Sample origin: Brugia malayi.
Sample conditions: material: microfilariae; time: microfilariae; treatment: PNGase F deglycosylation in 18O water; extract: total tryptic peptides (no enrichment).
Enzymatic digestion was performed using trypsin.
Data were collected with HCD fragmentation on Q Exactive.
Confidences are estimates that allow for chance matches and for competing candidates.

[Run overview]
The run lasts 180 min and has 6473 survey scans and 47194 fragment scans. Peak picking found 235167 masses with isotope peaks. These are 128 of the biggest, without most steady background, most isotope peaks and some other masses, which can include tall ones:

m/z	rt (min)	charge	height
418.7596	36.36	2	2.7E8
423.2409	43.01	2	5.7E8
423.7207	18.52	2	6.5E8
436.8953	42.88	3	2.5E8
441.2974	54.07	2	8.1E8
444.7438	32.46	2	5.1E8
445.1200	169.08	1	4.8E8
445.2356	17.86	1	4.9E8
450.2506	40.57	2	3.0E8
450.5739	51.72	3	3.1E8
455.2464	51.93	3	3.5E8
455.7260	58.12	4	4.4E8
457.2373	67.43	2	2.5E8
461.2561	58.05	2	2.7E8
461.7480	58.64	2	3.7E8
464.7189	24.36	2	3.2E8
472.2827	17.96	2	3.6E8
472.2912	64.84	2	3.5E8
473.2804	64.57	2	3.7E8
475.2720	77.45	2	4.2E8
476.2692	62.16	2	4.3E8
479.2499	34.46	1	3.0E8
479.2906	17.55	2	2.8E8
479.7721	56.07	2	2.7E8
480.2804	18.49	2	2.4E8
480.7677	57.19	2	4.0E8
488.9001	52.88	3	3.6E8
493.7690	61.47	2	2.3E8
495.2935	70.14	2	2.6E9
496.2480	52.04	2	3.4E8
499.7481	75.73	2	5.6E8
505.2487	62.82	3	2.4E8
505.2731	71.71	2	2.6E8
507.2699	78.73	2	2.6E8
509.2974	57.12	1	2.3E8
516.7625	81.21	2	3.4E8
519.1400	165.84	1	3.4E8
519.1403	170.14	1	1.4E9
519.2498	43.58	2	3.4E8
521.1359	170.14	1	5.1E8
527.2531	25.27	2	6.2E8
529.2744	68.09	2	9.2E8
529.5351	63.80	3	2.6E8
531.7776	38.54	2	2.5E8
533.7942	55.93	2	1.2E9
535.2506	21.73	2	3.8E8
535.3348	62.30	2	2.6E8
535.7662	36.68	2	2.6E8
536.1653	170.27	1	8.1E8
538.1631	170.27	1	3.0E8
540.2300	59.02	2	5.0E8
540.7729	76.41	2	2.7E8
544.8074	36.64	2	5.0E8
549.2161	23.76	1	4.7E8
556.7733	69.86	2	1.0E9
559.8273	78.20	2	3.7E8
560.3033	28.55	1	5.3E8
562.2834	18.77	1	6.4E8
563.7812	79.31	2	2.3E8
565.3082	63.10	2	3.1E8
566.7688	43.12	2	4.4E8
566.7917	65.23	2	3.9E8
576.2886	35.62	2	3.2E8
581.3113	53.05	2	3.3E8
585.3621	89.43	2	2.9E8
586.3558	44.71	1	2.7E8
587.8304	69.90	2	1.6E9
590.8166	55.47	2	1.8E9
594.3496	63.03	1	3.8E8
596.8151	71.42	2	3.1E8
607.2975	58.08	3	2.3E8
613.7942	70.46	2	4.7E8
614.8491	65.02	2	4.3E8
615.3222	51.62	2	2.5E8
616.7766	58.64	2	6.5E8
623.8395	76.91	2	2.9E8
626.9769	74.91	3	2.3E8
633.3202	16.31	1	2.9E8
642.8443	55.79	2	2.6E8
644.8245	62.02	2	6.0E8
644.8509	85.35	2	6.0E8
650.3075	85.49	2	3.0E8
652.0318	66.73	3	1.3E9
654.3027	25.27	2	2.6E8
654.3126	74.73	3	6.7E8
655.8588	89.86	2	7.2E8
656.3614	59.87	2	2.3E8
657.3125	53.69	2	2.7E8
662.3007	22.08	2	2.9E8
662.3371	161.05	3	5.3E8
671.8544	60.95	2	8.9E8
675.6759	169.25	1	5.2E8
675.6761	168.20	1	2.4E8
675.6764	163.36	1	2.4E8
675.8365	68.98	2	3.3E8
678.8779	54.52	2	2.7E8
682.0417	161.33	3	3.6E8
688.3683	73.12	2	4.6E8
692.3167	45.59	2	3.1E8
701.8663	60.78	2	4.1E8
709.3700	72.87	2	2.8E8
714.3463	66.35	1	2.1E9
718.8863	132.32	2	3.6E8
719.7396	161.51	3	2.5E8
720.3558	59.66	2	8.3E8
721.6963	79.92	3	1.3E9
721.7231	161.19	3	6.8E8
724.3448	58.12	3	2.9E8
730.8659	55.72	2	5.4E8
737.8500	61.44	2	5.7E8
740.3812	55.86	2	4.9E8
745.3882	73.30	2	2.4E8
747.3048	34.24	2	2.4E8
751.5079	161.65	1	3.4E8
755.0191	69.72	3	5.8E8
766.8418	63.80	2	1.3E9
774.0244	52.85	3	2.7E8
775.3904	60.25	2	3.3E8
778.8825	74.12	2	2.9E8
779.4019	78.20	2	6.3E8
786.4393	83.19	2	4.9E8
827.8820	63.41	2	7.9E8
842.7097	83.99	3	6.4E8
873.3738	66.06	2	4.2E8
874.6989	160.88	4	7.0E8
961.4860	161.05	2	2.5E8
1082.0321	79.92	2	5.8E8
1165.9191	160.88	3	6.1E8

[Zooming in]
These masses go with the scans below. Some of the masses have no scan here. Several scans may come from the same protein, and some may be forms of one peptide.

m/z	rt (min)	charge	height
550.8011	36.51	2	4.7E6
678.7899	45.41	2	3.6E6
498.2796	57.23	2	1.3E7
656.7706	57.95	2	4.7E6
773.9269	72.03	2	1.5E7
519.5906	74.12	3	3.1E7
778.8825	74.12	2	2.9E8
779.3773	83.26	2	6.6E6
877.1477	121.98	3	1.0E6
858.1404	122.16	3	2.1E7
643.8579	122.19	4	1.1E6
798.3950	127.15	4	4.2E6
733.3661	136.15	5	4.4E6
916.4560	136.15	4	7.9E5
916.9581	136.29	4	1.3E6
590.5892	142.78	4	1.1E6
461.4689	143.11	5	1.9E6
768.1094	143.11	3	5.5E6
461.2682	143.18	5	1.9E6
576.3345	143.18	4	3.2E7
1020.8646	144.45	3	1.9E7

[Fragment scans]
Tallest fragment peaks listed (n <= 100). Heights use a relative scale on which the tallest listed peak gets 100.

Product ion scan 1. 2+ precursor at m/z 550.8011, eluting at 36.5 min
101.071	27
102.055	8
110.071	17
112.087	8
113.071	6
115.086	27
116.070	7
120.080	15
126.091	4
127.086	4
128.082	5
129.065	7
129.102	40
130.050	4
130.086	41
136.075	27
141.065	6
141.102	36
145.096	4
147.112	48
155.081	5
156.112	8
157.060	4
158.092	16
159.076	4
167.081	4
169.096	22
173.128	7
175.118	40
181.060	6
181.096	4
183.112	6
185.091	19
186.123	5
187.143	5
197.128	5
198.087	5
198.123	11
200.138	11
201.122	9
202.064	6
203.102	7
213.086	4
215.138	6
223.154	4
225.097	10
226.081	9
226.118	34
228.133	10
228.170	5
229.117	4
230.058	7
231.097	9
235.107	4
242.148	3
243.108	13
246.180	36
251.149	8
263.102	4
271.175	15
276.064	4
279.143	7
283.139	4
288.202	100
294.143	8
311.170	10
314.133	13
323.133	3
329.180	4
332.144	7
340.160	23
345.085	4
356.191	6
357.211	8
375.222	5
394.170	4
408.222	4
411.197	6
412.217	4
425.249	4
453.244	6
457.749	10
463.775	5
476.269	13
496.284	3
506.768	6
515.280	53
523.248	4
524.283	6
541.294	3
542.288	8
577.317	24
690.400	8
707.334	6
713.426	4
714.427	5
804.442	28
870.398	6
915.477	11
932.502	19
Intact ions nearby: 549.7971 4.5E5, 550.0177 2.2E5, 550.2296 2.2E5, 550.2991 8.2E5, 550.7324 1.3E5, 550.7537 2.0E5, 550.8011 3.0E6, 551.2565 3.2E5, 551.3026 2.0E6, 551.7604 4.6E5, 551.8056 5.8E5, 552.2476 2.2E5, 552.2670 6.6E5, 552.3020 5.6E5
Ranking:
* APQNITTEVK, 65%
* APQNLTTEVK, 35%
I/L variants: identical fragment masses.
Annotation for the first candidate: {"147.11": "y1+", "246.18": "y2+", "375.22": "y3+", "476.27": "y4+", "577.32": "y5+", "690.40": "y6+", "804.44": "y7+", "932.50": "y8+", "515.28": "y9++", "169.10": "b2+", "411.20": "b4+", "524.28": "b5+", "129.10": "y1-H2O+", "130.09": "y1-NH3+", "228.17": "y2-H2O+", "357.21": "y3-H2O+", "915.48": "y8-NH3+", "457.75": "y8-H2O++", "506.77": "y9-NH3++", "279.14": "b3-H2O+", "394.17": "b4-NH3+", "141.10": "a2+", "496.28": "a5+", "542.29": "prec-NH3++", "311.17": "internal-NIT-H2O", "314.13": "internal-TTE-H2O", "329.18": "internal-NIT", "332.14": "internal-TTE", "340.16": "internal-PQN", "356.19": "internal-QNI", "453.24": "internal-PQNI", "101.07": "imm. Q", "102.06": "imm. E"}

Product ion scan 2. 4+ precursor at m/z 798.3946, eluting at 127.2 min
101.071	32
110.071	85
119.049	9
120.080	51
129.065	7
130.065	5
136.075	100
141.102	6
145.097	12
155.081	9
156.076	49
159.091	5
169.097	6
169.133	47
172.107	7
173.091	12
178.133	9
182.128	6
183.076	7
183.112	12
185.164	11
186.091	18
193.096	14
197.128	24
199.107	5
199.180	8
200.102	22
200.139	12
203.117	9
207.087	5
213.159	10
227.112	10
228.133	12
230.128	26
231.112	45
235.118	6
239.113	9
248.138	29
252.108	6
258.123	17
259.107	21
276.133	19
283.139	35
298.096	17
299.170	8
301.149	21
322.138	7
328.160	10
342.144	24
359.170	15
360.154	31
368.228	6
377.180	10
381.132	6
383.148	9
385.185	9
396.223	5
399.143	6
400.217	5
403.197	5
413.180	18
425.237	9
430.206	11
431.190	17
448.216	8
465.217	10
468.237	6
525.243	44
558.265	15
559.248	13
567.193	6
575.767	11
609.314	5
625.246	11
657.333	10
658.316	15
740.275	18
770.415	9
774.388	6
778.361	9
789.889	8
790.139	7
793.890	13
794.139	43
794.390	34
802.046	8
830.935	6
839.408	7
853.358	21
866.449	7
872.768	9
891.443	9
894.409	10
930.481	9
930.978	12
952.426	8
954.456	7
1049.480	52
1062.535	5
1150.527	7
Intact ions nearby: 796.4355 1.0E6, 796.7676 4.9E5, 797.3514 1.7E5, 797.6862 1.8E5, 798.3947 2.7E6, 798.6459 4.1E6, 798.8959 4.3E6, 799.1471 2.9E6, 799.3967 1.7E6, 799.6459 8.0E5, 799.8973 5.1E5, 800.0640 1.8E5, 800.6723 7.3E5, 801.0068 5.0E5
Ranking:
* QFTAQVIIMNHPGQIAAGYTPVLDC[+57.0215]HTAH, 99%
Annotation: {"156.08": "y1+", "227.11": "y2+", "328.16": "y3+", "465.22": "y4+", "625.25": "y5+", "740.28": "y6+", "853.36": "y7+", "952.43": "y8+", "1049.48": "y9+", "525.24": "y9++", "1150.53": "y10+", "575.77": "y10++", "954.46": "y18++", "839.41": "y23+++", "276.13": "b2+", "377.18": "b3+", "448.22": "b4+", "258.12": "b2-H2O+", "259.11": "b2-NH3+", "359.17": "b3-H2O+", "360.15": "b3-NH3+", "430.21": "b4-H2O+", "431.19": "b4-NH3+", "558.27": "b5-H2O+", "559.25": "b5-NH3+", "657.33": "b6-H2O+", "658.32": "b6-NH3+", "770.42": "b7-H2O+", "774.39": "b14-H2O++", "830.94": "b15-H2O++", "866.45": "b16-H2O++", "930.48": "b18-H2O++", "930.98": "b18-NH3++", "1062.54": "b20-H2O++", "101.07": "a1+", "248.14": "a2+", "793.89": "prec-H2O++++", "794.14": "prec-NH3++++", "129.07": "internal-AG", "145.10": "internal-TA-CO", "155.08": "internal-PG", "169.13": "internal-PV-CO", "172.11": "internal-AQ-CO", "173.09": "internal-TA", "185.16": "internal-VI-CO", "197.13": "internal-PV", "199.11": "internal-TP", "200.10": "internal-AQ", "200.14": "internal-QV-CO", "213.16": "internal-VI", "228.13": "internal-QV", "235.12": "internal-HP", "239.11": "internal-HT", "252.11": "internal-NH", "283.14": "internal-PGQ", "298.10": "internal-C[+57.0215]H", "299.17": "internal-AQV", "301.15": "internal-TAQ", "322.14": "internal-GYT", "381.13": "internal-C[+57.0215]HT-H2O", "383.15": "internal-MNH", "396.22": "internal-PGQI", "399.14": "internal-C[+57.0215]HT", "400.22": "internal-TAQV", "425.24": "internal-PVLD", "110.07": "imm. H", "120.08": "imm. F", "136.08": "imm. Y", "794.39": "prec-NH3++++ isotope"}

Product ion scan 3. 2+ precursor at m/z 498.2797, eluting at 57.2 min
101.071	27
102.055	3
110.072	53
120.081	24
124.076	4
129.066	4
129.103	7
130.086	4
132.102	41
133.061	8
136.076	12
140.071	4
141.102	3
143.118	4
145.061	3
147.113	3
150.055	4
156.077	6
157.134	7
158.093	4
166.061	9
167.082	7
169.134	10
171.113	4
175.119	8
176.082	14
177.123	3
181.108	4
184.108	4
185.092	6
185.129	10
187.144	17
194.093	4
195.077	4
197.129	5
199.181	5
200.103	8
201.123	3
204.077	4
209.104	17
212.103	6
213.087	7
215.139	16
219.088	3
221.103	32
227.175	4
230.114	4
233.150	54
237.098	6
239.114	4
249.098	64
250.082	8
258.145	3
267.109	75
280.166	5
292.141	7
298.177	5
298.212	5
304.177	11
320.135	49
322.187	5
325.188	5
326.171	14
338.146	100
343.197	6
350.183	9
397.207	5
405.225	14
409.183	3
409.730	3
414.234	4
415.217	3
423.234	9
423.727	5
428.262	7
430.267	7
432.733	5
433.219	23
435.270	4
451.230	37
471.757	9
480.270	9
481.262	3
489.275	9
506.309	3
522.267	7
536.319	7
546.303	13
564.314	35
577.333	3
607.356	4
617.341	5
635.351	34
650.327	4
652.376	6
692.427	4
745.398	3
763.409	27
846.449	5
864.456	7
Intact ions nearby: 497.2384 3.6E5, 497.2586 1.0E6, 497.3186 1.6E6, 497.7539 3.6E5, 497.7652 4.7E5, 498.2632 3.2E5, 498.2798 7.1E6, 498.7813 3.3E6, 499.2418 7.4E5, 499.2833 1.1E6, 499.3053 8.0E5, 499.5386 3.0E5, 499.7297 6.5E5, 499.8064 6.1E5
Ranking:
* EHALLAQTL, 99%
Annotation: {"132.10": "y1+", "233.15": "y2+", "267.11": "b2+", "338.15": "b3+", "451.23": "b4+", "564.31": "b5+", "635.35": "b6+", "763.41": "b7+", "864.46": "b8+", "432.73": "b8++", "215.14": "y2-H2O+", "343.20": "y3-H2O+", "414.23": "y4-H2O+", "415.22": "y4-NH3+", "249.10": "b2-H2O+", "320.14": "b3-H2O+", "433.22": "b4-H2O+", "546.30": "b5-H2O+", "617.34": "b6-H2O+", "745.40": "b7-H2O+", "846.45": "b8-H2O+", "423.73": "b8-H2O++", "102.06": "a1+", "239.11": "a2+", "423.23": "a4+", "536.32": "a5+", "607.36": "a6+", "489.28": "prec-H2O++", "157.13": "internal-AL-CO", "181.11": "internal-HA-CO", "185.13": "internal-AL", "199.18": "internal-LL-CO", "200.10": "internal-AQ", "209.10": "internal-HA", "212.10": "internal-QT-H2O", "227.18": "internal-LL", "230.11": "internal-QT", "298.21": "internal-ALL", "322.19": "internal-HAL", "435.27": "internal-HALL", "101.07": "imm. Q", "110.07": "imm. H"}

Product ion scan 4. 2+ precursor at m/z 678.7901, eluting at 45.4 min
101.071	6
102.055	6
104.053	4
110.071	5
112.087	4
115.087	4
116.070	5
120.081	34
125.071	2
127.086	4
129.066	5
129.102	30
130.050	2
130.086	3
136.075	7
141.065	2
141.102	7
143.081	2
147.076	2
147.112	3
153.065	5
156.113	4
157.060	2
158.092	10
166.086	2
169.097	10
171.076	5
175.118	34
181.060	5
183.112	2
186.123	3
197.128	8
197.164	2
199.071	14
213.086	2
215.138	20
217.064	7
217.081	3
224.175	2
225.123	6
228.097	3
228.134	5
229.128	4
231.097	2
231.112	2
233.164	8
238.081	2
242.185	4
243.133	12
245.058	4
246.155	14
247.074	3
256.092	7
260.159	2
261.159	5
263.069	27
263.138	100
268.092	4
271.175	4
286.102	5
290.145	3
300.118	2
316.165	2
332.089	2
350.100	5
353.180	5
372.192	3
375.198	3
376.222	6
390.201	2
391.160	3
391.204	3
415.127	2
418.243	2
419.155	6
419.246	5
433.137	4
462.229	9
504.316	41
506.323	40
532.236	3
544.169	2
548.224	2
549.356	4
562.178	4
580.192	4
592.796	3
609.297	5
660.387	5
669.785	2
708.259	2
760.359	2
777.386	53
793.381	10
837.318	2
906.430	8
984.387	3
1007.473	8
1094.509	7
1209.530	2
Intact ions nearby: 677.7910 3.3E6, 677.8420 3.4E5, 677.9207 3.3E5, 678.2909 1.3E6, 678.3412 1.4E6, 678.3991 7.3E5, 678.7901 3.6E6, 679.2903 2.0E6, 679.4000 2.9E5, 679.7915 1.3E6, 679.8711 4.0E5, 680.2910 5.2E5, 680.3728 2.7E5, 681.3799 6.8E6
Ranking:
* M[+15.9949]DSTEPAFSEAR, 99%
Annotation: {"175.12": "y1+", "246.16": "y2+", "375.20": "y3+", "462.23": "y4+", "609.30": "y5+", "777.39": "y7+", "906.43": "y8+", "1007.47": "y9+", "1094.51": "y10+", "1209.53": "y11+", "263.07": "b2+", "350.10": "b3+", "580.19": "b5+", "158.09": "y1-NH3+", "229.13": "y2-NH3+", "760.36": "y7-NH3+", "199.07": "b2-CH4SO+", "245.06": "b2-H2O+", "286.10": "b3-CH4SO+", "332.09": "b3-H2O+", "433.14": "b4-H2O+", "562.18": "b5-H2O+", "669.79": "prec-H2O++", "316.17": "internal-PAF", "532.24": "internal-PAFSE", "102.06": "imm. E", "104.05": "imm. M", "112.09": "imm. R-NH3", "120.08": "imm. F"}

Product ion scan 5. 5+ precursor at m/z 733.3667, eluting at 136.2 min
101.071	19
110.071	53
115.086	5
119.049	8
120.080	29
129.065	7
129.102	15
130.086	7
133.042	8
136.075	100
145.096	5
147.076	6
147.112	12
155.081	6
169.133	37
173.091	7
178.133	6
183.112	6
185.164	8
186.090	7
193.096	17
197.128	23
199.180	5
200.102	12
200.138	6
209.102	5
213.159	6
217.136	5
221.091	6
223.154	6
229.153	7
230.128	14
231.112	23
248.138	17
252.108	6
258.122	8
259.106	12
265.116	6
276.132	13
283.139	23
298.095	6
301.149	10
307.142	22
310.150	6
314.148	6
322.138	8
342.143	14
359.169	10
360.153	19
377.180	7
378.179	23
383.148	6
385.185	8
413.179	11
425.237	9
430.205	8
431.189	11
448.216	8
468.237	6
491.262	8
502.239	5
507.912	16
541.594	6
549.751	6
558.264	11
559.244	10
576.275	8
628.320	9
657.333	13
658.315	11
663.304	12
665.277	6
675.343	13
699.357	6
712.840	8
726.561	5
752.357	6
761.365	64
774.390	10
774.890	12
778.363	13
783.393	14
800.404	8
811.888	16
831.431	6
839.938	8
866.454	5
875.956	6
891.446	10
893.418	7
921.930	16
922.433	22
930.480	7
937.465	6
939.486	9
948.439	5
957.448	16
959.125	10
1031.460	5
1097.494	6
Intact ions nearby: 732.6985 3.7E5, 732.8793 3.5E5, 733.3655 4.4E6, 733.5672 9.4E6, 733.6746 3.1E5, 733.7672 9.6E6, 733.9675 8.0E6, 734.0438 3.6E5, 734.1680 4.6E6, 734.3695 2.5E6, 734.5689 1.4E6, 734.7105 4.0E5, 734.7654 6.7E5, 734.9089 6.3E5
Compared with scan 2, the neutral mass is about 472.25 Da heavier. The peaks in common include that scan's b2+, b3+ and b4+. Shifted by that mass: that scan's y1+ to 628.32 (y5+ here), y2+ to 699.36 (y6+ here), y3+ to 800.40 (y7+ here), y4+ to 937.47 (y8+ here), y5+ to 1097.49 (y9+ here).
Ranking:
* QFTAQVIIMNHPGQIAAGYTPVLDC[+57.0215]HTAHIAC[+57.0215]K, 99%
Annotation: {"147.11": "y1+", "307.14": "y2+", "378.18": "y3+", "491.26": "y4+", "628.32": "y5+", "699.36": "y6+", "800.40": "y7+", "937.47": "y8+", "1097.49": "y9+", "663.30": "y11++", "712.84": "y12++", "761.37": "y13++", "507.91": "y13+++", "811.89": "y14++", "541.59": "y14+++", "893.42": "y15++", "921.93": "y16++", "957.45": "y17++", "959.13": "y26+++", "276.13": "b2+", "377.18": "b3+", "448.22": "b4+", "576.28": "b5+", "675.34": "b6+", "783.39": "b14++", "839.94": "b15++", "939.49": "b18++", "129.10": "y1-H2O+", "130.09": "y1-NH3+", "752.36": "y13-H2O++", "948.44": "y17-H2O++", "258.12": "b2-H2O+", "259.11": "b2-NH3+", "359.17": "b3-H2O+", "360.15": "b3-NH3+", "430.21": "b4-H2O+", "431.19": "b4-NH3+", "558.26": "b5-H2O+", "559.24": "b5-NH3+", "657.33": "b6-H2O+", "658.32": "b6-NH3+", "774.39": "b14-H2O++", "866.45": "b16-H2O++", "930.48": "b18-H2O++", "101.07": "a1+", "248.14": "a2+", "129.07": "internal-AG", "145.10": "internal-TA-CO", "155.08": "internal-PG", "169.13": "internal-PV-CO", "173.09": "internal-TA", "185.16": "internal-VI-CO", "193.10": "internal-GY-CO", "197.13": "internal-PV", "200.10": "internal-AQ", "209.10": "internal-AH", "213.16": "internal-VI", "221.09": "internal-GY", "252.11": "internal-NH", "265.12": "internal-YT", "283.14": "internal-PGQ", "298.10": "internal-C[+57.0215]H", "301.15": "internal-TAQ", "310.15": "internal-HTA", "322.14": "internal-GYT", "383.15": "internal-MNH", "425.24": "internal-PVLD", "110.07": "imm. H", "120.08": "imm. F", "133.04": "imm. C(cam)", "136.08": "imm. Y", "774.89": "b14-H2O++ isotope", "922.43": "y16++ isotope"}

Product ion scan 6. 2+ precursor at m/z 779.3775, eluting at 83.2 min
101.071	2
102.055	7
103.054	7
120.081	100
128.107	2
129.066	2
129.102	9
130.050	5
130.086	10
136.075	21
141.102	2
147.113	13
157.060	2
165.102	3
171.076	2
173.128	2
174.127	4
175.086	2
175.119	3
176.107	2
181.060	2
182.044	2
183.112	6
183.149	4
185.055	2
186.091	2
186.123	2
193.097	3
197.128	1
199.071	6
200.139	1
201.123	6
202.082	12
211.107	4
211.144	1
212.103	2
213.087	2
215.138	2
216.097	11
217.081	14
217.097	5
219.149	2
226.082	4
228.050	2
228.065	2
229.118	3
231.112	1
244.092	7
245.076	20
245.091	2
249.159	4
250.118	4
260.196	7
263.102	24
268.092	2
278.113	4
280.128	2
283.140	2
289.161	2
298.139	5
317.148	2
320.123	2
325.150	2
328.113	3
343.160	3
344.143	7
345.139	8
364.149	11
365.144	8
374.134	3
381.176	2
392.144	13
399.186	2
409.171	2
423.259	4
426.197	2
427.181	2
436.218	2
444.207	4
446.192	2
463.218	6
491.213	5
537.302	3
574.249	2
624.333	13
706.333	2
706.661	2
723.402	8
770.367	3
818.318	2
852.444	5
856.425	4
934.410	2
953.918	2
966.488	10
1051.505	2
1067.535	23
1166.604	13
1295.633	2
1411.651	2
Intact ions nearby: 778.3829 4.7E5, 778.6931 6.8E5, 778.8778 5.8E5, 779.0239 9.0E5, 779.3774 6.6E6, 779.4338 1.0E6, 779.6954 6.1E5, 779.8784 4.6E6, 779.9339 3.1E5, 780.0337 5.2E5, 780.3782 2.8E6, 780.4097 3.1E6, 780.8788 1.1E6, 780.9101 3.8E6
Ranking:
* FN[+0.9840]EVTNEVSNYIK, 98%
Annotation: {"147.11": "y1+", "260.20": "y2+", "423.26": "y3+", "537.30": "y4+", "624.33": "y5+", "723.40": "y6+", "852.44": "y7+", "966.49": "y8+", "1067.54": "y9+", "1166.60": "y10+", "263.10": "b2+", "392.14": "b3+", "491.21": "b4+", "934.41": "b8+", "129.10": "y1-H2O+", "130.09": "y1-NH3+", "245.09": "b2-H2O+", "374.13": "b3-H2O+", "574.25": "b5-H2O+", "818.32": "b7-NH3+", "364.15": "a3+", "463.22": "a4+", "770.37": "prec-H2O++", "173.13": "internal-VT-CO", "183.11": "internal-VT-H2O", "201.12": "internal-VT", "202.08": "internal-SN", "211.11": "internal-EV-H2O", "216.10": "internal-TN", "217.08": "internal-N[+0.9840]E-CO", "226.08": "internal-NE-H2O", "229.12": "internal-EV", "244.09": "internal-NE", "245.08": "internal-N[+0.9840]E", "250.12": "internal-NY-CO", "278.11": "internal-NY", "325.15": "internal-NEV-H2O", "343.16": "internal-NEV", "344.14": "internal-N[+0.9840]EV", "345.14": "internal-TNE", "365.14": "internal-SNY", "444.21": "internal-EVTN", "102.06": "imm. E", "120.08": "imm. F", "136.08": "imm. Y"}

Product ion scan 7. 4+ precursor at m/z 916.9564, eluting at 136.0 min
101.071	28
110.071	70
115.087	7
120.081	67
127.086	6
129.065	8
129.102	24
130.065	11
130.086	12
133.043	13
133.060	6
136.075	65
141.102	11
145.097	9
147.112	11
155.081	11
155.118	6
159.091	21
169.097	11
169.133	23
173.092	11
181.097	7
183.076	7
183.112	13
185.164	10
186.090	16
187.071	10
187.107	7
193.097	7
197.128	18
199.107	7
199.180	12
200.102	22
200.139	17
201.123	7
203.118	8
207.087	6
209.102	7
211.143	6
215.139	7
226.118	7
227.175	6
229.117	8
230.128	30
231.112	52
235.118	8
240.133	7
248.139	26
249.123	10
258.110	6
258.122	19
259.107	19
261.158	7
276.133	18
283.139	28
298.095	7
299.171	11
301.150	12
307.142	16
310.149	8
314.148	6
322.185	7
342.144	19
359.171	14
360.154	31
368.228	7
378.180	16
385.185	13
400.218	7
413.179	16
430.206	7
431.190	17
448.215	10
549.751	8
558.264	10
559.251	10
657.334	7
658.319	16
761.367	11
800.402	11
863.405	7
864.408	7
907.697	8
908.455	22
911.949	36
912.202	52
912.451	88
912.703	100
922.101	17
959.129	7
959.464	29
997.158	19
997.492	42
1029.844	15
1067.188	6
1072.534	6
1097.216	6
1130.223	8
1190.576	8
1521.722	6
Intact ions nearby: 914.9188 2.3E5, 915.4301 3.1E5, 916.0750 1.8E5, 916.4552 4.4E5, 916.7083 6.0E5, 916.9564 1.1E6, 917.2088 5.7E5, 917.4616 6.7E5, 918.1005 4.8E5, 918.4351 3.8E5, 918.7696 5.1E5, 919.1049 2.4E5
Ranking:
* QFTAQVIIMNHPGQIAAGYTPVLDC[+57.0215]HTAHIAC[+57.0215]K with an M+2 precursor, 85%
* QFTAQVIIMN[+0.9840]HPGQIAAGYTPVLDC[+57.0215]HTAHIAC[+57.0215]K with an M+1 precursor, 5%
Either deamidation, or the instrument picked a heavier isotope.
Annotation for the first candidate: {"147.11": "y1+", "307.14": "y2+", "378.18": "y3+", "800.40": "y7+", "1521.72": "y13+", "761.37": "y13++", "1190.58": "y22++", "959.13": "y26+++", "1029.84": "y28+++", "1072.53": "y29+++", "276.13": "b2+", "448.22": "b4+", "129.10": "y1-H2O+", "130.09": "y1-NH3+", "258.12": "b2-H2O+", "259.11": "b2-NH3+", "359.17": "b3-H2O+", "360.15": "b3-NH3+", "430.21": "b4-H2O+", "431.19": "b4-NH3+", "558.26": "b5-H2O+", "559.25": "b5-NH3+", "657.33": "b6-H2O+", "658.32": "b6-NH3+", "101.07": "a1+", "248.14": "a2+", "911.95": "prec-H2O++++", "912.20": "prec-NH3++++", "200.10": "internal-AAG", "283.14": "internal-PGQ", "299.17": "internal-AQV", "301.15": "internal-TAQ", "310.15": "internal-HTA", "322.19": "internal-AHI", "400.22": "internal-TAQV", "110.07": "imm. H", "120.08": "imm. F", "133.04": "imm. C(cam)", "136.08": "imm. Y", "912.45": "prec-NH3++++ isotope", "912.70": "prec-NH3++++ 2nd isotope", "959.46": "y26+++ isotope"}

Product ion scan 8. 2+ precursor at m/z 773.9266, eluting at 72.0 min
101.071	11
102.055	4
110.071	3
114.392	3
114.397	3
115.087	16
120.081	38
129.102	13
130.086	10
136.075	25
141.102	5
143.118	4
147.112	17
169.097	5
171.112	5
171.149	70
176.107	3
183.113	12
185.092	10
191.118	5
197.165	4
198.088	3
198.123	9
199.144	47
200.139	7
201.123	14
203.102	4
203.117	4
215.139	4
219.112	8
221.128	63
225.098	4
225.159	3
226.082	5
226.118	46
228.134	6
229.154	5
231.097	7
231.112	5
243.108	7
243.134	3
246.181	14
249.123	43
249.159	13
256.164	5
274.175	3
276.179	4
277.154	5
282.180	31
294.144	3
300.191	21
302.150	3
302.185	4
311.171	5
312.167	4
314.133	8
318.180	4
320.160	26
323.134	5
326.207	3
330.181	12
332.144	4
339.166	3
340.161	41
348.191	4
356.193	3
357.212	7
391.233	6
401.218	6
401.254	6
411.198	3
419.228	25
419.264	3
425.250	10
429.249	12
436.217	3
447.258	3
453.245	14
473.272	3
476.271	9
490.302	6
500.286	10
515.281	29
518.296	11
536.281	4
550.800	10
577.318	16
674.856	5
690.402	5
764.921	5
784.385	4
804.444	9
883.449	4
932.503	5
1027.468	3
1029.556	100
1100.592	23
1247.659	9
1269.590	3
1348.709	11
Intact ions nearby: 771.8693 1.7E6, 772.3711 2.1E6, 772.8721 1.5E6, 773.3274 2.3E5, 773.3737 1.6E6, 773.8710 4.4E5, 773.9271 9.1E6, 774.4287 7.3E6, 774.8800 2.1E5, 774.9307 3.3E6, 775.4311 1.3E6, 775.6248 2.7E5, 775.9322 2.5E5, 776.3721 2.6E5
Ranking:
* VVTFAPQNITTEVK, 99%
Annotation: {"147.11": "y1+", "246.18": "y2+", "476.27": "y4+", "577.32": "y5+", "690.40": "y6+", "804.44": "y7+", "932.50": "y8+", "1029.56": "y9+", "515.28": "y9++", "1100.59": "y10+", "550.80": "y10++", "1247.66": "y11+", "1348.71": "y12+", "674.86": "y12++", "199.14": "b2+", "300.19": "b3+", "447.26": "b4+", "518.30": "b5+", "129.10": "y1-H2O+", "130.09": "y1-NH3+", "229.15": "y2-NH3+", "357.21": "y3-H2O+", "282.18": "b3-H2O+", "429.25": "b4-H2O+", "500.29": "b5-H2O+", "171.15": "a2+", "419.26": "a4+", "490.30": "a5+", "764.92": "prec-H2O++", "141.10": "internal-AP-CO", "169.10": "internal-AP", "183.11": "internal-VT-H2O", "185.09": "internal-TT-H2O", "191.12": "internal-FA-CO", "198.12": "internal-PQ-CO", "200.14": "internal-NI-CO", "201.12": "internal-VT", "203.10": "internal-TT", "215.14": "internal-IT", "219.11": "internal-FA", "221.13": "internal-TF-CO", "226.12": "internal-PQ", "228.13": "internal-NI", "231.10": "internal-TE", "231.11": "internal-TF-H2O", "243.11": "internal-QN", "249.12": "internal-TF", "302.15": "internal-TFA-H2O", "314.13": "internal-TTE-H2O", "320.16": "internal-TFA", "330.18": "internal-VTF-H2O", "332.14": "internal-TTE", "340.16": "internal-PQN", "348.19": "internal-VTF", "356.19": "internal-QNI", "411.20": "internal-APQN", "419.23": "internal-VTFA", "453.25": "internal-PQNI", "101.07": "imm. Q", "102.06": "imm. E", "120.08": "imm. F"}

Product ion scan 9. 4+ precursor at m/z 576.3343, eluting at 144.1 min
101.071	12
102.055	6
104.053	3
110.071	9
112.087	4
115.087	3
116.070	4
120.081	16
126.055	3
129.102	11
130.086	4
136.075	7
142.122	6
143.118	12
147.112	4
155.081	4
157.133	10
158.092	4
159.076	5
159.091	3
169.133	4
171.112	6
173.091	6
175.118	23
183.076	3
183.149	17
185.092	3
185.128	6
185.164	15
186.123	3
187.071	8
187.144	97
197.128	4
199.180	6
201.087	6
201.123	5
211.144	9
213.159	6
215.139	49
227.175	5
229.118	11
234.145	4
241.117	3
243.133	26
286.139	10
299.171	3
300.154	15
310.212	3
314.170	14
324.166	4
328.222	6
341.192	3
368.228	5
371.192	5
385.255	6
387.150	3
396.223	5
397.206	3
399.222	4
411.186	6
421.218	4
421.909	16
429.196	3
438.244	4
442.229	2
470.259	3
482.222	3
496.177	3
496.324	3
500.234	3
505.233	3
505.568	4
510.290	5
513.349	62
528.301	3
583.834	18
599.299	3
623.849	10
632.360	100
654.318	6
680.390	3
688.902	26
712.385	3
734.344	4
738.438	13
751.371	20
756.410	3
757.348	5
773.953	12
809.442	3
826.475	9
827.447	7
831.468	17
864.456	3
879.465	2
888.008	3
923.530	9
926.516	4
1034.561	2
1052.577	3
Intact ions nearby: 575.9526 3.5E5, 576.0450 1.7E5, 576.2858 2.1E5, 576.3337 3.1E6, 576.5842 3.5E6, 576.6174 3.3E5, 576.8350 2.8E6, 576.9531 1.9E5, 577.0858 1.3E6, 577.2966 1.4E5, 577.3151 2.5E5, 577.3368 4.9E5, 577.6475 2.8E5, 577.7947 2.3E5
Ranking:
* TLLEALDAVIPPSRPTDKPLR, 99%
Annotation: {"175.12": "y1+", "385.26": "y3+", "513.35": "y4+", "826.48": "y7+", "583.83": "y10++", "632.36": "y11++", "421.91": "y11+++", "688.90": "y12++", "738.44": "y13++", "773.95": "y14++", "831.47": "y15++", "888.01": "y16++", "923.53": "y17++", "215.14": "b2+", "328.22": "b3+", "528.30": "b5+", "756.41": "b7+", "827.45": "b8+", "926.52": "b9+", "158.09": "y1-NH3+", "368.23": "y3-NH3+", "496.32": "y4-NH3+", "1052.58": "y9-NH3+", "623.85": "y11-NH3++", "680.39": "y12-NH3++", "197.13": "b2-H2O+", "310.21": "b3-H2O+", "510.29": "b5-H2O+", "809.44": "b8-H2O+", "187.14": "a2+", "143.12": "internal-AV-CO", "157.13": "internal-AL-CO", "159.08": "internal-DA-CO", "171.11": "internal-AV", "173.09": "internal-EA-CO", "183.08": "internal-EA-H2O", "183.15": "internal-IP-CO", "185.09": "internal-PS", "185.13": "internal-AL", "185.16": "internal-VI-CO", "187.07": "internal-DA", "199.18": "internal-LL-CO", "201.09": "internal-EA", "201.12": "internal-LD-CO", "211.14": "internal-IP", "213.16": "internal-VI", "227.18": "internal-LL", "229.12": "internal-LD", "243.13": "internal-LE", "286.14": "internal-DAV", "300.15": "internal-ALD", "314.17": "internal-LEA", "341.19": "internal-PSR", "371.19": "internal-ALDA", "399.22": "internal-LDAV", "429.20": "internal-EALD", "438.24": "internal-PPSR", "442.23": "internal-PTDK", "654.32": "internal-PSRPTD", "102.06": "imm. E", "112.09": "imm. R-NH3"}

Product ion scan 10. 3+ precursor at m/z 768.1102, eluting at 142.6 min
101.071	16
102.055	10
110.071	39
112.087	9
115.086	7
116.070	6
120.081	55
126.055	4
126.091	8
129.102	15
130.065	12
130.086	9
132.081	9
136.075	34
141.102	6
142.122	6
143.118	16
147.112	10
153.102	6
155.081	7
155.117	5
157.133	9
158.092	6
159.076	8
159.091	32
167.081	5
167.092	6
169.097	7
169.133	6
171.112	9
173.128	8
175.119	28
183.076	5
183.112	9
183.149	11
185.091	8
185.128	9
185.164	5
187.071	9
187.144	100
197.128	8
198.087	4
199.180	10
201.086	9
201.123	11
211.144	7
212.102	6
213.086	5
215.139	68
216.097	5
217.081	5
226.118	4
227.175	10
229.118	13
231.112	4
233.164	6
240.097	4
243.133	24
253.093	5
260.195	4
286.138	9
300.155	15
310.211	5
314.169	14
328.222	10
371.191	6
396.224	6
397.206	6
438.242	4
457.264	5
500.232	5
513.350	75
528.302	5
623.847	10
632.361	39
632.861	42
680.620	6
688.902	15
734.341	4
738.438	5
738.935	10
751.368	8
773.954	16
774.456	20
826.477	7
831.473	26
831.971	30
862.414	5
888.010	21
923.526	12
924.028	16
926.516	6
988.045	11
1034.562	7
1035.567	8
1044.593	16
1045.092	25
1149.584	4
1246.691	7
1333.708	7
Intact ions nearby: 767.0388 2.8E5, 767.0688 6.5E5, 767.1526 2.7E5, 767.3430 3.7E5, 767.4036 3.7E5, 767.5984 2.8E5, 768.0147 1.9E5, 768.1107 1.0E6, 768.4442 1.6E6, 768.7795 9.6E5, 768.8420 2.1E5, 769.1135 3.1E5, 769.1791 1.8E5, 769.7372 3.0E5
The same neutral mass as scan 9, at another charge. The peaks in common include that scan's y7+, y11++, y12++, y13++, y14++, y15++, y16++ and y17++.
Ranking:
* TLLEALDAVIPPSRPTDKPLR, 99%
Annotation: {"175.12": "y1+", "513.35": "y4+", "826.48": "y7+", "632.36": "y11++", "688.90": "y12++", "738.44": "y13++", "773.95": "y14++", "831.47": "y15++", "888.01": "y16++", "923.53": "y17++", "988.05": "y18++", "1044.59": "y19++", "215.14": "b2+", "328.22": "b3+", "457.26": "b4+", "528.30": "b5+", "926.52": "b9+", "158.09": "y1-NH3+", "1246.69": "y11-NH3+", "623.85": "y11-NH3++", "197.13": "b2-H2O+", "310.21": "b3-H2O+", "187.14": "a2+", "286.14": "internal-DAV", "300.16": "internal-ALD", "314.17": "internal-LEA", "371.19": "internal-ALDA", "438.24": "internal-PPSR", "102.06": "imm. E", "112.09": "imm. R-NH3", "632.86": "y11++ isotope", "774.46": "y14++ isotope", "831.97": "y15++ isotope", "924.03": "y17++ isotope", "1045.09": "y19++ isotope"}

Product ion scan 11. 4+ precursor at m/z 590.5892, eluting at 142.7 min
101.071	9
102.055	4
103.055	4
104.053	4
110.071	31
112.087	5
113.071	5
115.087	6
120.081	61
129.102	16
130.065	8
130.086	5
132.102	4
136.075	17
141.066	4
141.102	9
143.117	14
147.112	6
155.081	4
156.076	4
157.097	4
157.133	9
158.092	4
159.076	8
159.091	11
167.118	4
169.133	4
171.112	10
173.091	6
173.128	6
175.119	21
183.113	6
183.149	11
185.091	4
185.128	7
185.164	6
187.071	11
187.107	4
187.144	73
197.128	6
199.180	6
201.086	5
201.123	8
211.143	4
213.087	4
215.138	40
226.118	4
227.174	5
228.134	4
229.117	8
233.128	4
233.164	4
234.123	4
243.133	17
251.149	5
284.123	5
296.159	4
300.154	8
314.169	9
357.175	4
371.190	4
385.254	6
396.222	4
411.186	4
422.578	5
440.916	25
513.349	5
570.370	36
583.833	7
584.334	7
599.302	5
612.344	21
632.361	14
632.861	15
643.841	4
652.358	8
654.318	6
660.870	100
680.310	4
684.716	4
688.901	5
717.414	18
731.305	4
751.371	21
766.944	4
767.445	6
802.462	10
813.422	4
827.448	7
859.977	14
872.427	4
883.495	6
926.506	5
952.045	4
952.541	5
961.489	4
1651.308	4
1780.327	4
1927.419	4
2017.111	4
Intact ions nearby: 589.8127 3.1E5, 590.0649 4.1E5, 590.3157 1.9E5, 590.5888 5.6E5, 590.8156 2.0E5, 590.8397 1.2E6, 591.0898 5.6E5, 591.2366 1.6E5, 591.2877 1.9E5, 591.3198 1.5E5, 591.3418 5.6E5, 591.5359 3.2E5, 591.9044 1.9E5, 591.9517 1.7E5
Relative to scan 10, this peptide measures about 57.02 Da heavier. Recurring here: that scan's b2+ and y1+. Moved by the same mass, divided by the ion's charge: that scan's y4+ to 570.37, y7+ to 883.50, y11++ to 660.87, y12++ to 717.41, y13++ to 766.94.
Ranking:
* TLLEALDAVIPPSRPTDK[+57.0215]PLR, 60%
* TLLEALDAVIPPSRPTD[+57.0215]KPLR, 10%
* other, 30%
The site of the modification is ambiguous.
Annotation for the first candidate: {"175.12": "y1+", "385.25": "y3+", "570.37": "y4+", "883.50": "y7+", "612.34": "y10++", "660.87": "y11++", "440.92": "y11+++", "717.41": "y12++", "766.94": "y13++", "802.46": "y14++", "859.98": "y15++", "952.05": "y17++", "215.14": "b2+", "827.45": "b8+", "158.09": "y1-NH3+", "652.36": "y11-NH3++", "197.13": "b2-H2O+", "187.14": "a2+", "143.12": "internal-AV-CO", "157.10": "internal-PS-CO", "157.13": "internal-AL-CO", "159.08": "internal-DA-CO", "171.11": "internal-AV", "173.09": "internal-EA-CO", "183.15": "internal-IP-CO", "185.09": "internal-PS", "185.13": "internal-AL", "187.07": "internal-DA", "199.18": "internal-LL-CO", "201.09": "internal-EA", "201.12": "internal-LD-CO", "211.14": "internal-IP", "227.17": "internal-LL", "229.12": "internal-LD", "243.13": "internal-LE", "296.16": "internal-LEA-H2O", "300.15": "internal-ALD", "314.17": "internal-LEA", "371.19": "internal-ALDA", "654.32": "internal-PSRPTD", "102.06": "imm. E", "112.09": "imm. R-NH3", "767.45": "y13++ isotope", "952.54": "y17++ isotope"}

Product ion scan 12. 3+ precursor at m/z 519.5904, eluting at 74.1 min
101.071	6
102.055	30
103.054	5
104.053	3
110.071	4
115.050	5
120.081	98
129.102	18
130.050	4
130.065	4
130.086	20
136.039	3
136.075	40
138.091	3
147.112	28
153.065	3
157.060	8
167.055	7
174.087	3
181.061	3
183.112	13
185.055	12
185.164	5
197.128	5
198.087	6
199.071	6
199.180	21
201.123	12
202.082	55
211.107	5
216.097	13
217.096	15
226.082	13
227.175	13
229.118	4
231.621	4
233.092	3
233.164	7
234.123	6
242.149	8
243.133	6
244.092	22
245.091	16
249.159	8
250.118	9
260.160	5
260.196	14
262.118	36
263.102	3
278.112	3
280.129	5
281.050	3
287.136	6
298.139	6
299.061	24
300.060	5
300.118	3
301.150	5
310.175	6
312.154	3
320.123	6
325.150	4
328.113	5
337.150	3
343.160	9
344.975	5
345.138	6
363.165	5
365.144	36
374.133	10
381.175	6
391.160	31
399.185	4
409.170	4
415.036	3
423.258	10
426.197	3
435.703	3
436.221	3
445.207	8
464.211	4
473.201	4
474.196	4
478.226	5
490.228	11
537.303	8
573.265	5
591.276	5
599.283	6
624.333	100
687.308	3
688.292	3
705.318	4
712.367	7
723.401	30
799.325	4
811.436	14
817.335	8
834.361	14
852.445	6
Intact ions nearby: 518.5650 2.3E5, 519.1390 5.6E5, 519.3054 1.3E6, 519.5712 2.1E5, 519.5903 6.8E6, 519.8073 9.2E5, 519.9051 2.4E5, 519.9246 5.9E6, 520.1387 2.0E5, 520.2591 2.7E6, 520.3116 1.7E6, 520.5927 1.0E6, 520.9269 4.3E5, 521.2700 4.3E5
Compared with scan 6, the neutral mass is about 0.99 Da lighter. Recurring here: that scan's y1+, y2+, y3+, y4+, y5+, y6+ and y7+. Moved by the same mass: scan 6's b2+ to 262.12, b3+ to 391.16, b4+ to 490.23.
Ranking:
* FNEVTNEVSNYIK, 99%
Annotation: {"147.11": "y1+", "260.20": "y2+", "423.26": "y3+", "537.30": "y4+", "624.33": "y5+", "723.40": "y6+", "852.45": "y7+", "262.12": "b2+", "391.16": "b3+", "490.23": "b4+", "591.28": "b5+", "705.32": "b6+", "834.36": "b7+", "129.10": "y1-H2O+", "130.09": "y1-NH3+", "245.09": "b2-NH3+", "374.13": "b3-NH3+", "473.20": "b4-NH3+", "573.27": "b5-H2O+", "687.31": "b6-H2O+", "688.29": "b6-NH3+", "817.34": "b7-NH3+", "234.12": "a2+", "363.17": "a3+", "174.09": "internal-SN-CO", "183.11": "internal-VT-H2O", "198.09": "internal-TN-H2O", "201.12": "internal-VT", "202.08": "internal-SN", "211.11": "internal-EV-H2O", "216.10": "internal-TN", "226.08": "internal-NE-H2O", "229.12": "internal-EV", "244.09": "internal-NE", "250.12": "internal-NY-CO", "278.11": "internal-NY", "301.15": "internal-VSN", "325.15": "internal-NEV-H2O", "343.16": "internal-NEV", "345.14": "internal-TNE", "365.14": "internal-SNY", "464.21": "internal-VSNY", "478.23": "internal-SNYI", "102.06": "imm. E", "120.08": "imm. F", "136.08": "imm. Y"}

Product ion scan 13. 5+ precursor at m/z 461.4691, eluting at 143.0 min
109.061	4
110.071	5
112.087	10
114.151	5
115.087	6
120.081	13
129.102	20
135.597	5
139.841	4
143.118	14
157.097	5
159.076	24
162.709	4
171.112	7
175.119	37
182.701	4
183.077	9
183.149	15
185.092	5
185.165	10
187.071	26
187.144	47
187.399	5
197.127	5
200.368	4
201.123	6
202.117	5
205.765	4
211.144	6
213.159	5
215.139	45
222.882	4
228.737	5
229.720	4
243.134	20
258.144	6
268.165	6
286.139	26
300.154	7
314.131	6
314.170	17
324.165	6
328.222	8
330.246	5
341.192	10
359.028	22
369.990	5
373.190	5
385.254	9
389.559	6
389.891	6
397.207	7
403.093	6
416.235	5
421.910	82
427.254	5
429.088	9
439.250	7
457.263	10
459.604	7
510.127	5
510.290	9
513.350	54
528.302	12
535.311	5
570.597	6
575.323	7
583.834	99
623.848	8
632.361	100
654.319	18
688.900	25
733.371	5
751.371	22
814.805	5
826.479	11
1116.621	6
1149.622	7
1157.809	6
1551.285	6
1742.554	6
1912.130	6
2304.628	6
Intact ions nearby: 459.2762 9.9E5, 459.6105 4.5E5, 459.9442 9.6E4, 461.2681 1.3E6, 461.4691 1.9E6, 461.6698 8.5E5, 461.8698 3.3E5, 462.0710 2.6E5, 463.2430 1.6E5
Ranking:
* TLLEALDAVIPPSRPTDKPLR with an M+1 precursor, 99%
Annotation: {"175.12": "y1+", "385.25": "y3+", "513.35": "y4+", "826.48": "y7+", "535.31": "y9++", "583.83": "y10++", "389.56": "y10+++", "632.36": "y11++", "421.91": "y11+++", "688.90": "y12++", "459.60": "y12+++", "215.14": "b2+", "328.22": "b3+", "457.26": "b4+", "528.30": "b5+", "575.32": "y10-NH3++", "623.85": "y11-NH3++", "197.13": "b2-H2O+", "439.25": "b4-H2O+", "510.29": "b5-H2O+", "187.14": "a2+", "143.12": "internal-AV-CO", "157.10": "internal-PS-CO", "159.08": "internal-DA-CO", "171.11": "internal-AV", "183.15": "internal-IP-CO", "185.09": "internal-PS", "185.17": "internal-VI-CO", "187.07": "internal-DA", "211.14": "internal-IP", "213.16": "internal-VI", "243.13": "internal-LE", "286.14": "internal-DAV", "300.15": "internal-ALD", "314.13": "internal-PTD", "314.17": "internal-LEA", "341.19": "internal-PSR", "427.25": "internal-LLEA", "654.32": "internal-PSRPTD", "112.09": "imm. R-NH3", "389.89": "y10+++ isotope"}

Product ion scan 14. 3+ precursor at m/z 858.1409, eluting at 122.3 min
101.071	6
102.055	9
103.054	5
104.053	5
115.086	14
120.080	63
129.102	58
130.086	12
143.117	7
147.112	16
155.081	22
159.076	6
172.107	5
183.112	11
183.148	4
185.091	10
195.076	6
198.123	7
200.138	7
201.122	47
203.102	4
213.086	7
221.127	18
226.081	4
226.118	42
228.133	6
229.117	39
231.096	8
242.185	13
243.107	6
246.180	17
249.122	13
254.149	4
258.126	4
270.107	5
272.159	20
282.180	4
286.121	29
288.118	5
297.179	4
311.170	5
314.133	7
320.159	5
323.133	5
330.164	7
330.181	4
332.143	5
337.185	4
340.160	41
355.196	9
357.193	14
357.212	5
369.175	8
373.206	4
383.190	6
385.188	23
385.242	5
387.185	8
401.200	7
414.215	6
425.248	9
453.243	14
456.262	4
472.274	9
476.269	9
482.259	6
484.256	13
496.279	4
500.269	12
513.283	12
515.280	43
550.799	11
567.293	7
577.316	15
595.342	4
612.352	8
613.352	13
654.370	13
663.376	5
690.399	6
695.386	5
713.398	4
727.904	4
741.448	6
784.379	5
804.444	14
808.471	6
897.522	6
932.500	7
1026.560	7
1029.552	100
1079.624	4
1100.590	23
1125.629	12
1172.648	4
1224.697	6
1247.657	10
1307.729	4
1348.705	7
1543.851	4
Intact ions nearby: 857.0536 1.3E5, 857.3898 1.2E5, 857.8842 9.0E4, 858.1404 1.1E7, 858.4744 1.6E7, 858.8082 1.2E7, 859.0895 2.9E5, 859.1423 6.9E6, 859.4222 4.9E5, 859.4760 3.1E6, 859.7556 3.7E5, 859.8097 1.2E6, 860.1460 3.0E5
Against scan 8, the neutral mass is about 1025.56 Da heavier. Recurring here: that scan's y7+, y8+, y9+, y9++, y10+, y10++, y11+ and y12+. Moved by the same mass: that scan's b2+ to 1224.70 (b12+ here), b5+ to 1543.85 (b15+ here).
Ranking:
* VETGILKPGMVVTFAPQNITTEVK, 99%
Annotation: {"147.11": "y1+", "246.18": "y2+", "476.27": "y4+", "577.32": "y5+", "690.40": "y6+", "804.44": "y7+", "932.50": "y8+", "1029.55": "y9+", "515.28": "y9++", "1100.59": "y10+", "550.80": "y10++", "1247.66": "y11+", "1348.71": "y12+", "1172.65": "y22++", "229.12": "b2+", "330.16": "b3+", "387.19": "b4+", "500.27": "b5+", "613.35": "b6+", "741.45": "b7+", "1026.56": "b10+", "1125.63": "b11+", "1224.70": "b12+", "663.38": "b13++", "1543.85": "b15+", "129.10": "y1-H2O+", "130.09": "y1-NH3+", "357.21": "y3-H2O+", "369.18": "b4-H2O+", "482.26": "b5-H2O+", "595.34": "b6-H2O+", "1307.73": "b13-H2O+", "654.37": "b13-H2O++", "727.90": "b14-H2O++", "201.12": "a2+", "472.27": "a5+", "155.08": "internal-PG", "159.08": "internal-TG", "185.09": "internal-TT-H2O", "198.12": "internal-PQ-CO", "200.14": "internal-NI-CO", "203.10": "internal-TT", "213.09": "internal-ET-H2O", "221.13": "internal-TF-CO", "226.12": "internal-PQ", "228.13": "internal-NI", "231.10": "internal-ET", "242.19": "internal-LK", "243.11": "internal-QN", "249.12": "internal-TF", "254.15": "internal-TGI-H2O", "270.11": "internal-ETG-H2O", "272.16": "internal-TGI", "286.12": "internal-PGM", "288.12": "internal-ETG", "314.13": "internal-TTE-H2O", "320.16": "internal-TFA", "330.18": "internal-MVV", "332.14": "internal-TTE", "340.16": "internal-PQN", "385.19": "internal-PGMV", "385.24": "internal-TGIL", "401.20": "internal-ETGI", "414.22": "internal-KPGM", "453.24": "internal-PQNI", "484.26": "internal-PGMVV", "101.07": "imm. Q", "102.06": "imm. E", "104.05": "imm. M", "120.08": "imm. F"}

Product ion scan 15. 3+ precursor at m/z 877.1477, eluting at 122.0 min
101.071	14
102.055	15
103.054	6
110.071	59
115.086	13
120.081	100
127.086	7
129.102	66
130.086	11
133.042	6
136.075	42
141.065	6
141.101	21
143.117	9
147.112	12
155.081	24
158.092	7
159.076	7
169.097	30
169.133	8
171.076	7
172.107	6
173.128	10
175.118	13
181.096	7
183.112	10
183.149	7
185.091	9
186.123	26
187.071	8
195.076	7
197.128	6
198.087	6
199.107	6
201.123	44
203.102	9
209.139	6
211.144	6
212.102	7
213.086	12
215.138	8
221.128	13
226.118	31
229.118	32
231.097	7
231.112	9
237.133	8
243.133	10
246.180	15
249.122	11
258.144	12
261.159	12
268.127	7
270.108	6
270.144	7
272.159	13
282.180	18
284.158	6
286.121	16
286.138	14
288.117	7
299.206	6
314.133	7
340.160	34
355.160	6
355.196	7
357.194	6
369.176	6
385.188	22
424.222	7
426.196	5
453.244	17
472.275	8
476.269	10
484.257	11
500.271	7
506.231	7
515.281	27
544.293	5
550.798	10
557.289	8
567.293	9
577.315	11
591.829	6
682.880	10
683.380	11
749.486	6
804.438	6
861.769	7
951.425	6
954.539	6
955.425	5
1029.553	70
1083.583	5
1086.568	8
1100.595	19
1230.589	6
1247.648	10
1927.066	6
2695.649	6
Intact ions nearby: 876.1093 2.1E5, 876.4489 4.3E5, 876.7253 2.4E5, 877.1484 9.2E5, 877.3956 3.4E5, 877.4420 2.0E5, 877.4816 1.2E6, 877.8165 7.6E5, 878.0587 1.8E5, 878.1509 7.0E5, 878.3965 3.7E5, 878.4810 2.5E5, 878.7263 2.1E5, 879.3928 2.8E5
Relative to scan 14, this peptide measures about 57.02 Da heavier. The peaks in common include scan 14's y4+, y5+, y7+, y9+, y9++, y10+, y10++ and y11+. Shifted by that mass: that scan's b2+ to 286.14, b5+ to 557.29, b10+ to 1083.58.
Ranking:
* [+57.0215]-VETGILKPGMVVTFAPQNITTEVK, 65%
* VE[+57.0215]TGILKPGMVVTFAPQNITTEVK, 10%
* other, 25%
The site of the modification is ambiguous.
Annotation for the first candidate: {"147.11": "y1+", "246.18": "y2+", "476.27": "y4+", "577.32": "y5+", "804.44": "y7+", "1029.55": "y9+", "515.28": "y9++", "1100.60": "y10+", "550.80": "y10++", "1247.65": "y11+", "286.14": "b2+", "557.29": "b5+", "1083.58": "b10+", "591.83": "b11++", "130.09": "y1-NH3+", "268.13": "b2-H2O+", "369.18": "b3-H2O+", "426.20": "b4-H2O+", "682.88": "b13-H2O++", "129.10": "a1+", "258.14": "a2+", "270.11": "internal-ETG-H2O", "272.16": "internal-TGI", "286.12": "internal-PGM", "288.12": "internal-ETG", "340.16": "internal-PQN", "385.19": "internal-PGMV", "453.24": "internal-PQNI", "484.26": "internal-PGMVV", "101.07": "imm. Q", "102.06": "imm. E", "120.08": "imm. F", "683.38": "b13-H2O++ isotope"}

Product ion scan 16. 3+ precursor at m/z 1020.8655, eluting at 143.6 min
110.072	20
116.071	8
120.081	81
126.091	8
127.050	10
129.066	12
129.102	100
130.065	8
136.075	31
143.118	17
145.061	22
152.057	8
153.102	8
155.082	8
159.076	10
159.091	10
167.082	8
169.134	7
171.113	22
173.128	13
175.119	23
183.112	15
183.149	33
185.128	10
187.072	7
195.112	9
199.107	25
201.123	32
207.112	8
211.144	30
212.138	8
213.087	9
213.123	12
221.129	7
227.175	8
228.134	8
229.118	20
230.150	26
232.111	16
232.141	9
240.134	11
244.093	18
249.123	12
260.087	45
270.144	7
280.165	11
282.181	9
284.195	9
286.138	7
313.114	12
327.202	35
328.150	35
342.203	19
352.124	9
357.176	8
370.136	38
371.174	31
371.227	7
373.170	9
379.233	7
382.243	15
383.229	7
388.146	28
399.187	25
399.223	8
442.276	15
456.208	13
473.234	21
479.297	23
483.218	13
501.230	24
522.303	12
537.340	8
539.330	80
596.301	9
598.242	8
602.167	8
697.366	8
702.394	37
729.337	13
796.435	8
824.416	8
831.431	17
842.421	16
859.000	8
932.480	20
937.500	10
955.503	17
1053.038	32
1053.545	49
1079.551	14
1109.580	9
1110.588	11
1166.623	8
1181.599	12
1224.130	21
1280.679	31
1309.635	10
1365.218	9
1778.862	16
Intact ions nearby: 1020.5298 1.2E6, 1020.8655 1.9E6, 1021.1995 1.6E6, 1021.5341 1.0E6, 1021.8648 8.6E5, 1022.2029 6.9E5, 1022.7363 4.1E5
Ranking:
* SGDAGIIDLIPTKPLC[+57.0215]VETFTEYPPLGR with an M+1 precursor, 99%
Annotation: {"175.12": "y1+", "232.14": "y2+", "442.28": "y4+", "539.33": "y5+", "702.39": "y6+", "831.43": "y7+", "932.48": "y8+", "1079.55": "y9+", "1309.64": "y11+", "1778.86": "y15+", "1053.04": "y18++", "1109.58": "y19++", "1365.22": "y24++", "145.06": "b2+", "260.09": "b3+", "388.15": "b5+", "501.23": "b6+", "729.34": "b8+", "842.42": "b9+", "955.50": "b10+", "522.30": "y5-NH3+", "127.05": "b2-H2O+", "313.11": "b4-H2O+", "370.14": "b5-H2O+", "483.22": "b6-H2O+", "596.30": "b7-H2O+", "824.42": "b9-H2O+", "937.50": "b10-H2O+", "473.23": "a6+", "244.09": "internal-GDA", "284.20": "internal-GII", "327.20": "internal-PTK", "342.20": "internal-IID", "357.18": "internal-DAGI", "371.17": "internal-PLC[+57.0215]", "399.22": "internal-GIID", "537.34": "internal-PTKPL", "697.37": "internal-PTKPLC[+57.0215]", "120.08": "imm. F", "136.08": "imm. Y", "1053.55": "y18++ isotope"}

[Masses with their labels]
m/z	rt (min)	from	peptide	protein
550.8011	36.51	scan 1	APQNITTEVK (I or L uncertain)	Elongation factor 1-alpha (A0A1I9G191)
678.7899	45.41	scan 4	M[+15.9949]DSTEPAFSEAR	Elongation factor 1-alpha (A0A1I9G191)
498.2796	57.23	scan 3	EHALLAQTL	Elongation factor 1-alpha (A0A1I9G191)
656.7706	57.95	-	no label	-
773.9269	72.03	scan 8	VVTFAPQNITTEVK	Elongation factor 1-alpha (A0A1I9G191)
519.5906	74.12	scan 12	FNEVTNEVSNYIK	Elongation factor 1-alpha (A0A1I9G191)
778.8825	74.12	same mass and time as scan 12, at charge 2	FNEVTNEVSNYIK	Elongation factor 1-alpha (A0A1I9G191)
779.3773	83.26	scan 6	FN[+0.9840]EVTNEVSNYIK	Elongation factor 1-alpha (A0A1I9G191)
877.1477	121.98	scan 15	[+57.0215]-VETGILKPGMVVTFAPQNITTEVK (uncertain)	Elongation factor 1-alpha (A0A1I9G191), if the peptide is right
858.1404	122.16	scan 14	VETGILKPGMVVTFAPQNITTEVK	Elongation factor 1-alpha (A0A1I9G191)
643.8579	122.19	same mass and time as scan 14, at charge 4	VETGILKPGMVVTFAPQNITTEVK	Elongation factor 1-alpha (A0A1I9G191)
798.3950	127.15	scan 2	QFTAQVIIMNHPGQIAAGYTPVLDC[+57.0215]HTAH	Elongation factor 1-alpha (A0A1I9G191)
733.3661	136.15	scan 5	QFTAQVIIMNHPGQIAAGYTPVLDC[+57.0215]HTAHIAC[+57.0215]K	Elongation factor 1-alpha (A0A1I9G191)
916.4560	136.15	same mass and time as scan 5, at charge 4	QFTAQVIIMNHPGQIAAGYTPVLDC[+57.0215]HTAHIAC[+57.0215]K	Elongation factor 1-alpha (A0A1I9G191)
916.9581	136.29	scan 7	QFTAQVIIMNHPGQIAAGYTPVLDC[+57.0215]HTAHIAC[+57.0215]K with an M+2 precursor	Elongation factor 1-alpha (A0A1I9G191)
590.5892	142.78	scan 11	TLLEALDAVIPPSRPTDK[+57.0215]PLR (uncertain)	Elongation factor 1-alpha (A0A1I9G191), if the peptide is right
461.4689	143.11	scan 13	TLLEALDAVIPPSRPTDKPLR with an M+1 precursor	Elongation factor 1-alpha (A0A1I9G191)
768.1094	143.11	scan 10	TLLEALDAVIPPSRPTDKPLR	Elongation factor 1-alpha (A0A1I9G191)
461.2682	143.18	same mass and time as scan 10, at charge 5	TLLEALDAVIPPSRPTDKPLR	Elongation factor 1-alpha (A0A1I9G191)
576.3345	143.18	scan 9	TLLEALDAVIPPSRPTDKPLR	Elongation factor 1-alpha (A0A1I9G191)
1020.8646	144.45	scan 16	SGDAGIIDLIPTKPLC[+57.0215]VETFTEYPPLGR with an M+1 precursor	Elongation factor 1-alpha (A0A1I9G191)

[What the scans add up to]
- Scans 1, 2, 3, 4, 5, 6, 7, 8, 9, 10, 12, 13, 14 and 16: 10 peptides of Elongation factor 1-alpha (Bm5195, A0A1I9G191). These scans cover residues 135-143, 155-179, 227-247, 267-290, 339-371 and 396-423 of its 467 residues. Scans 11 and 15 may belong here too.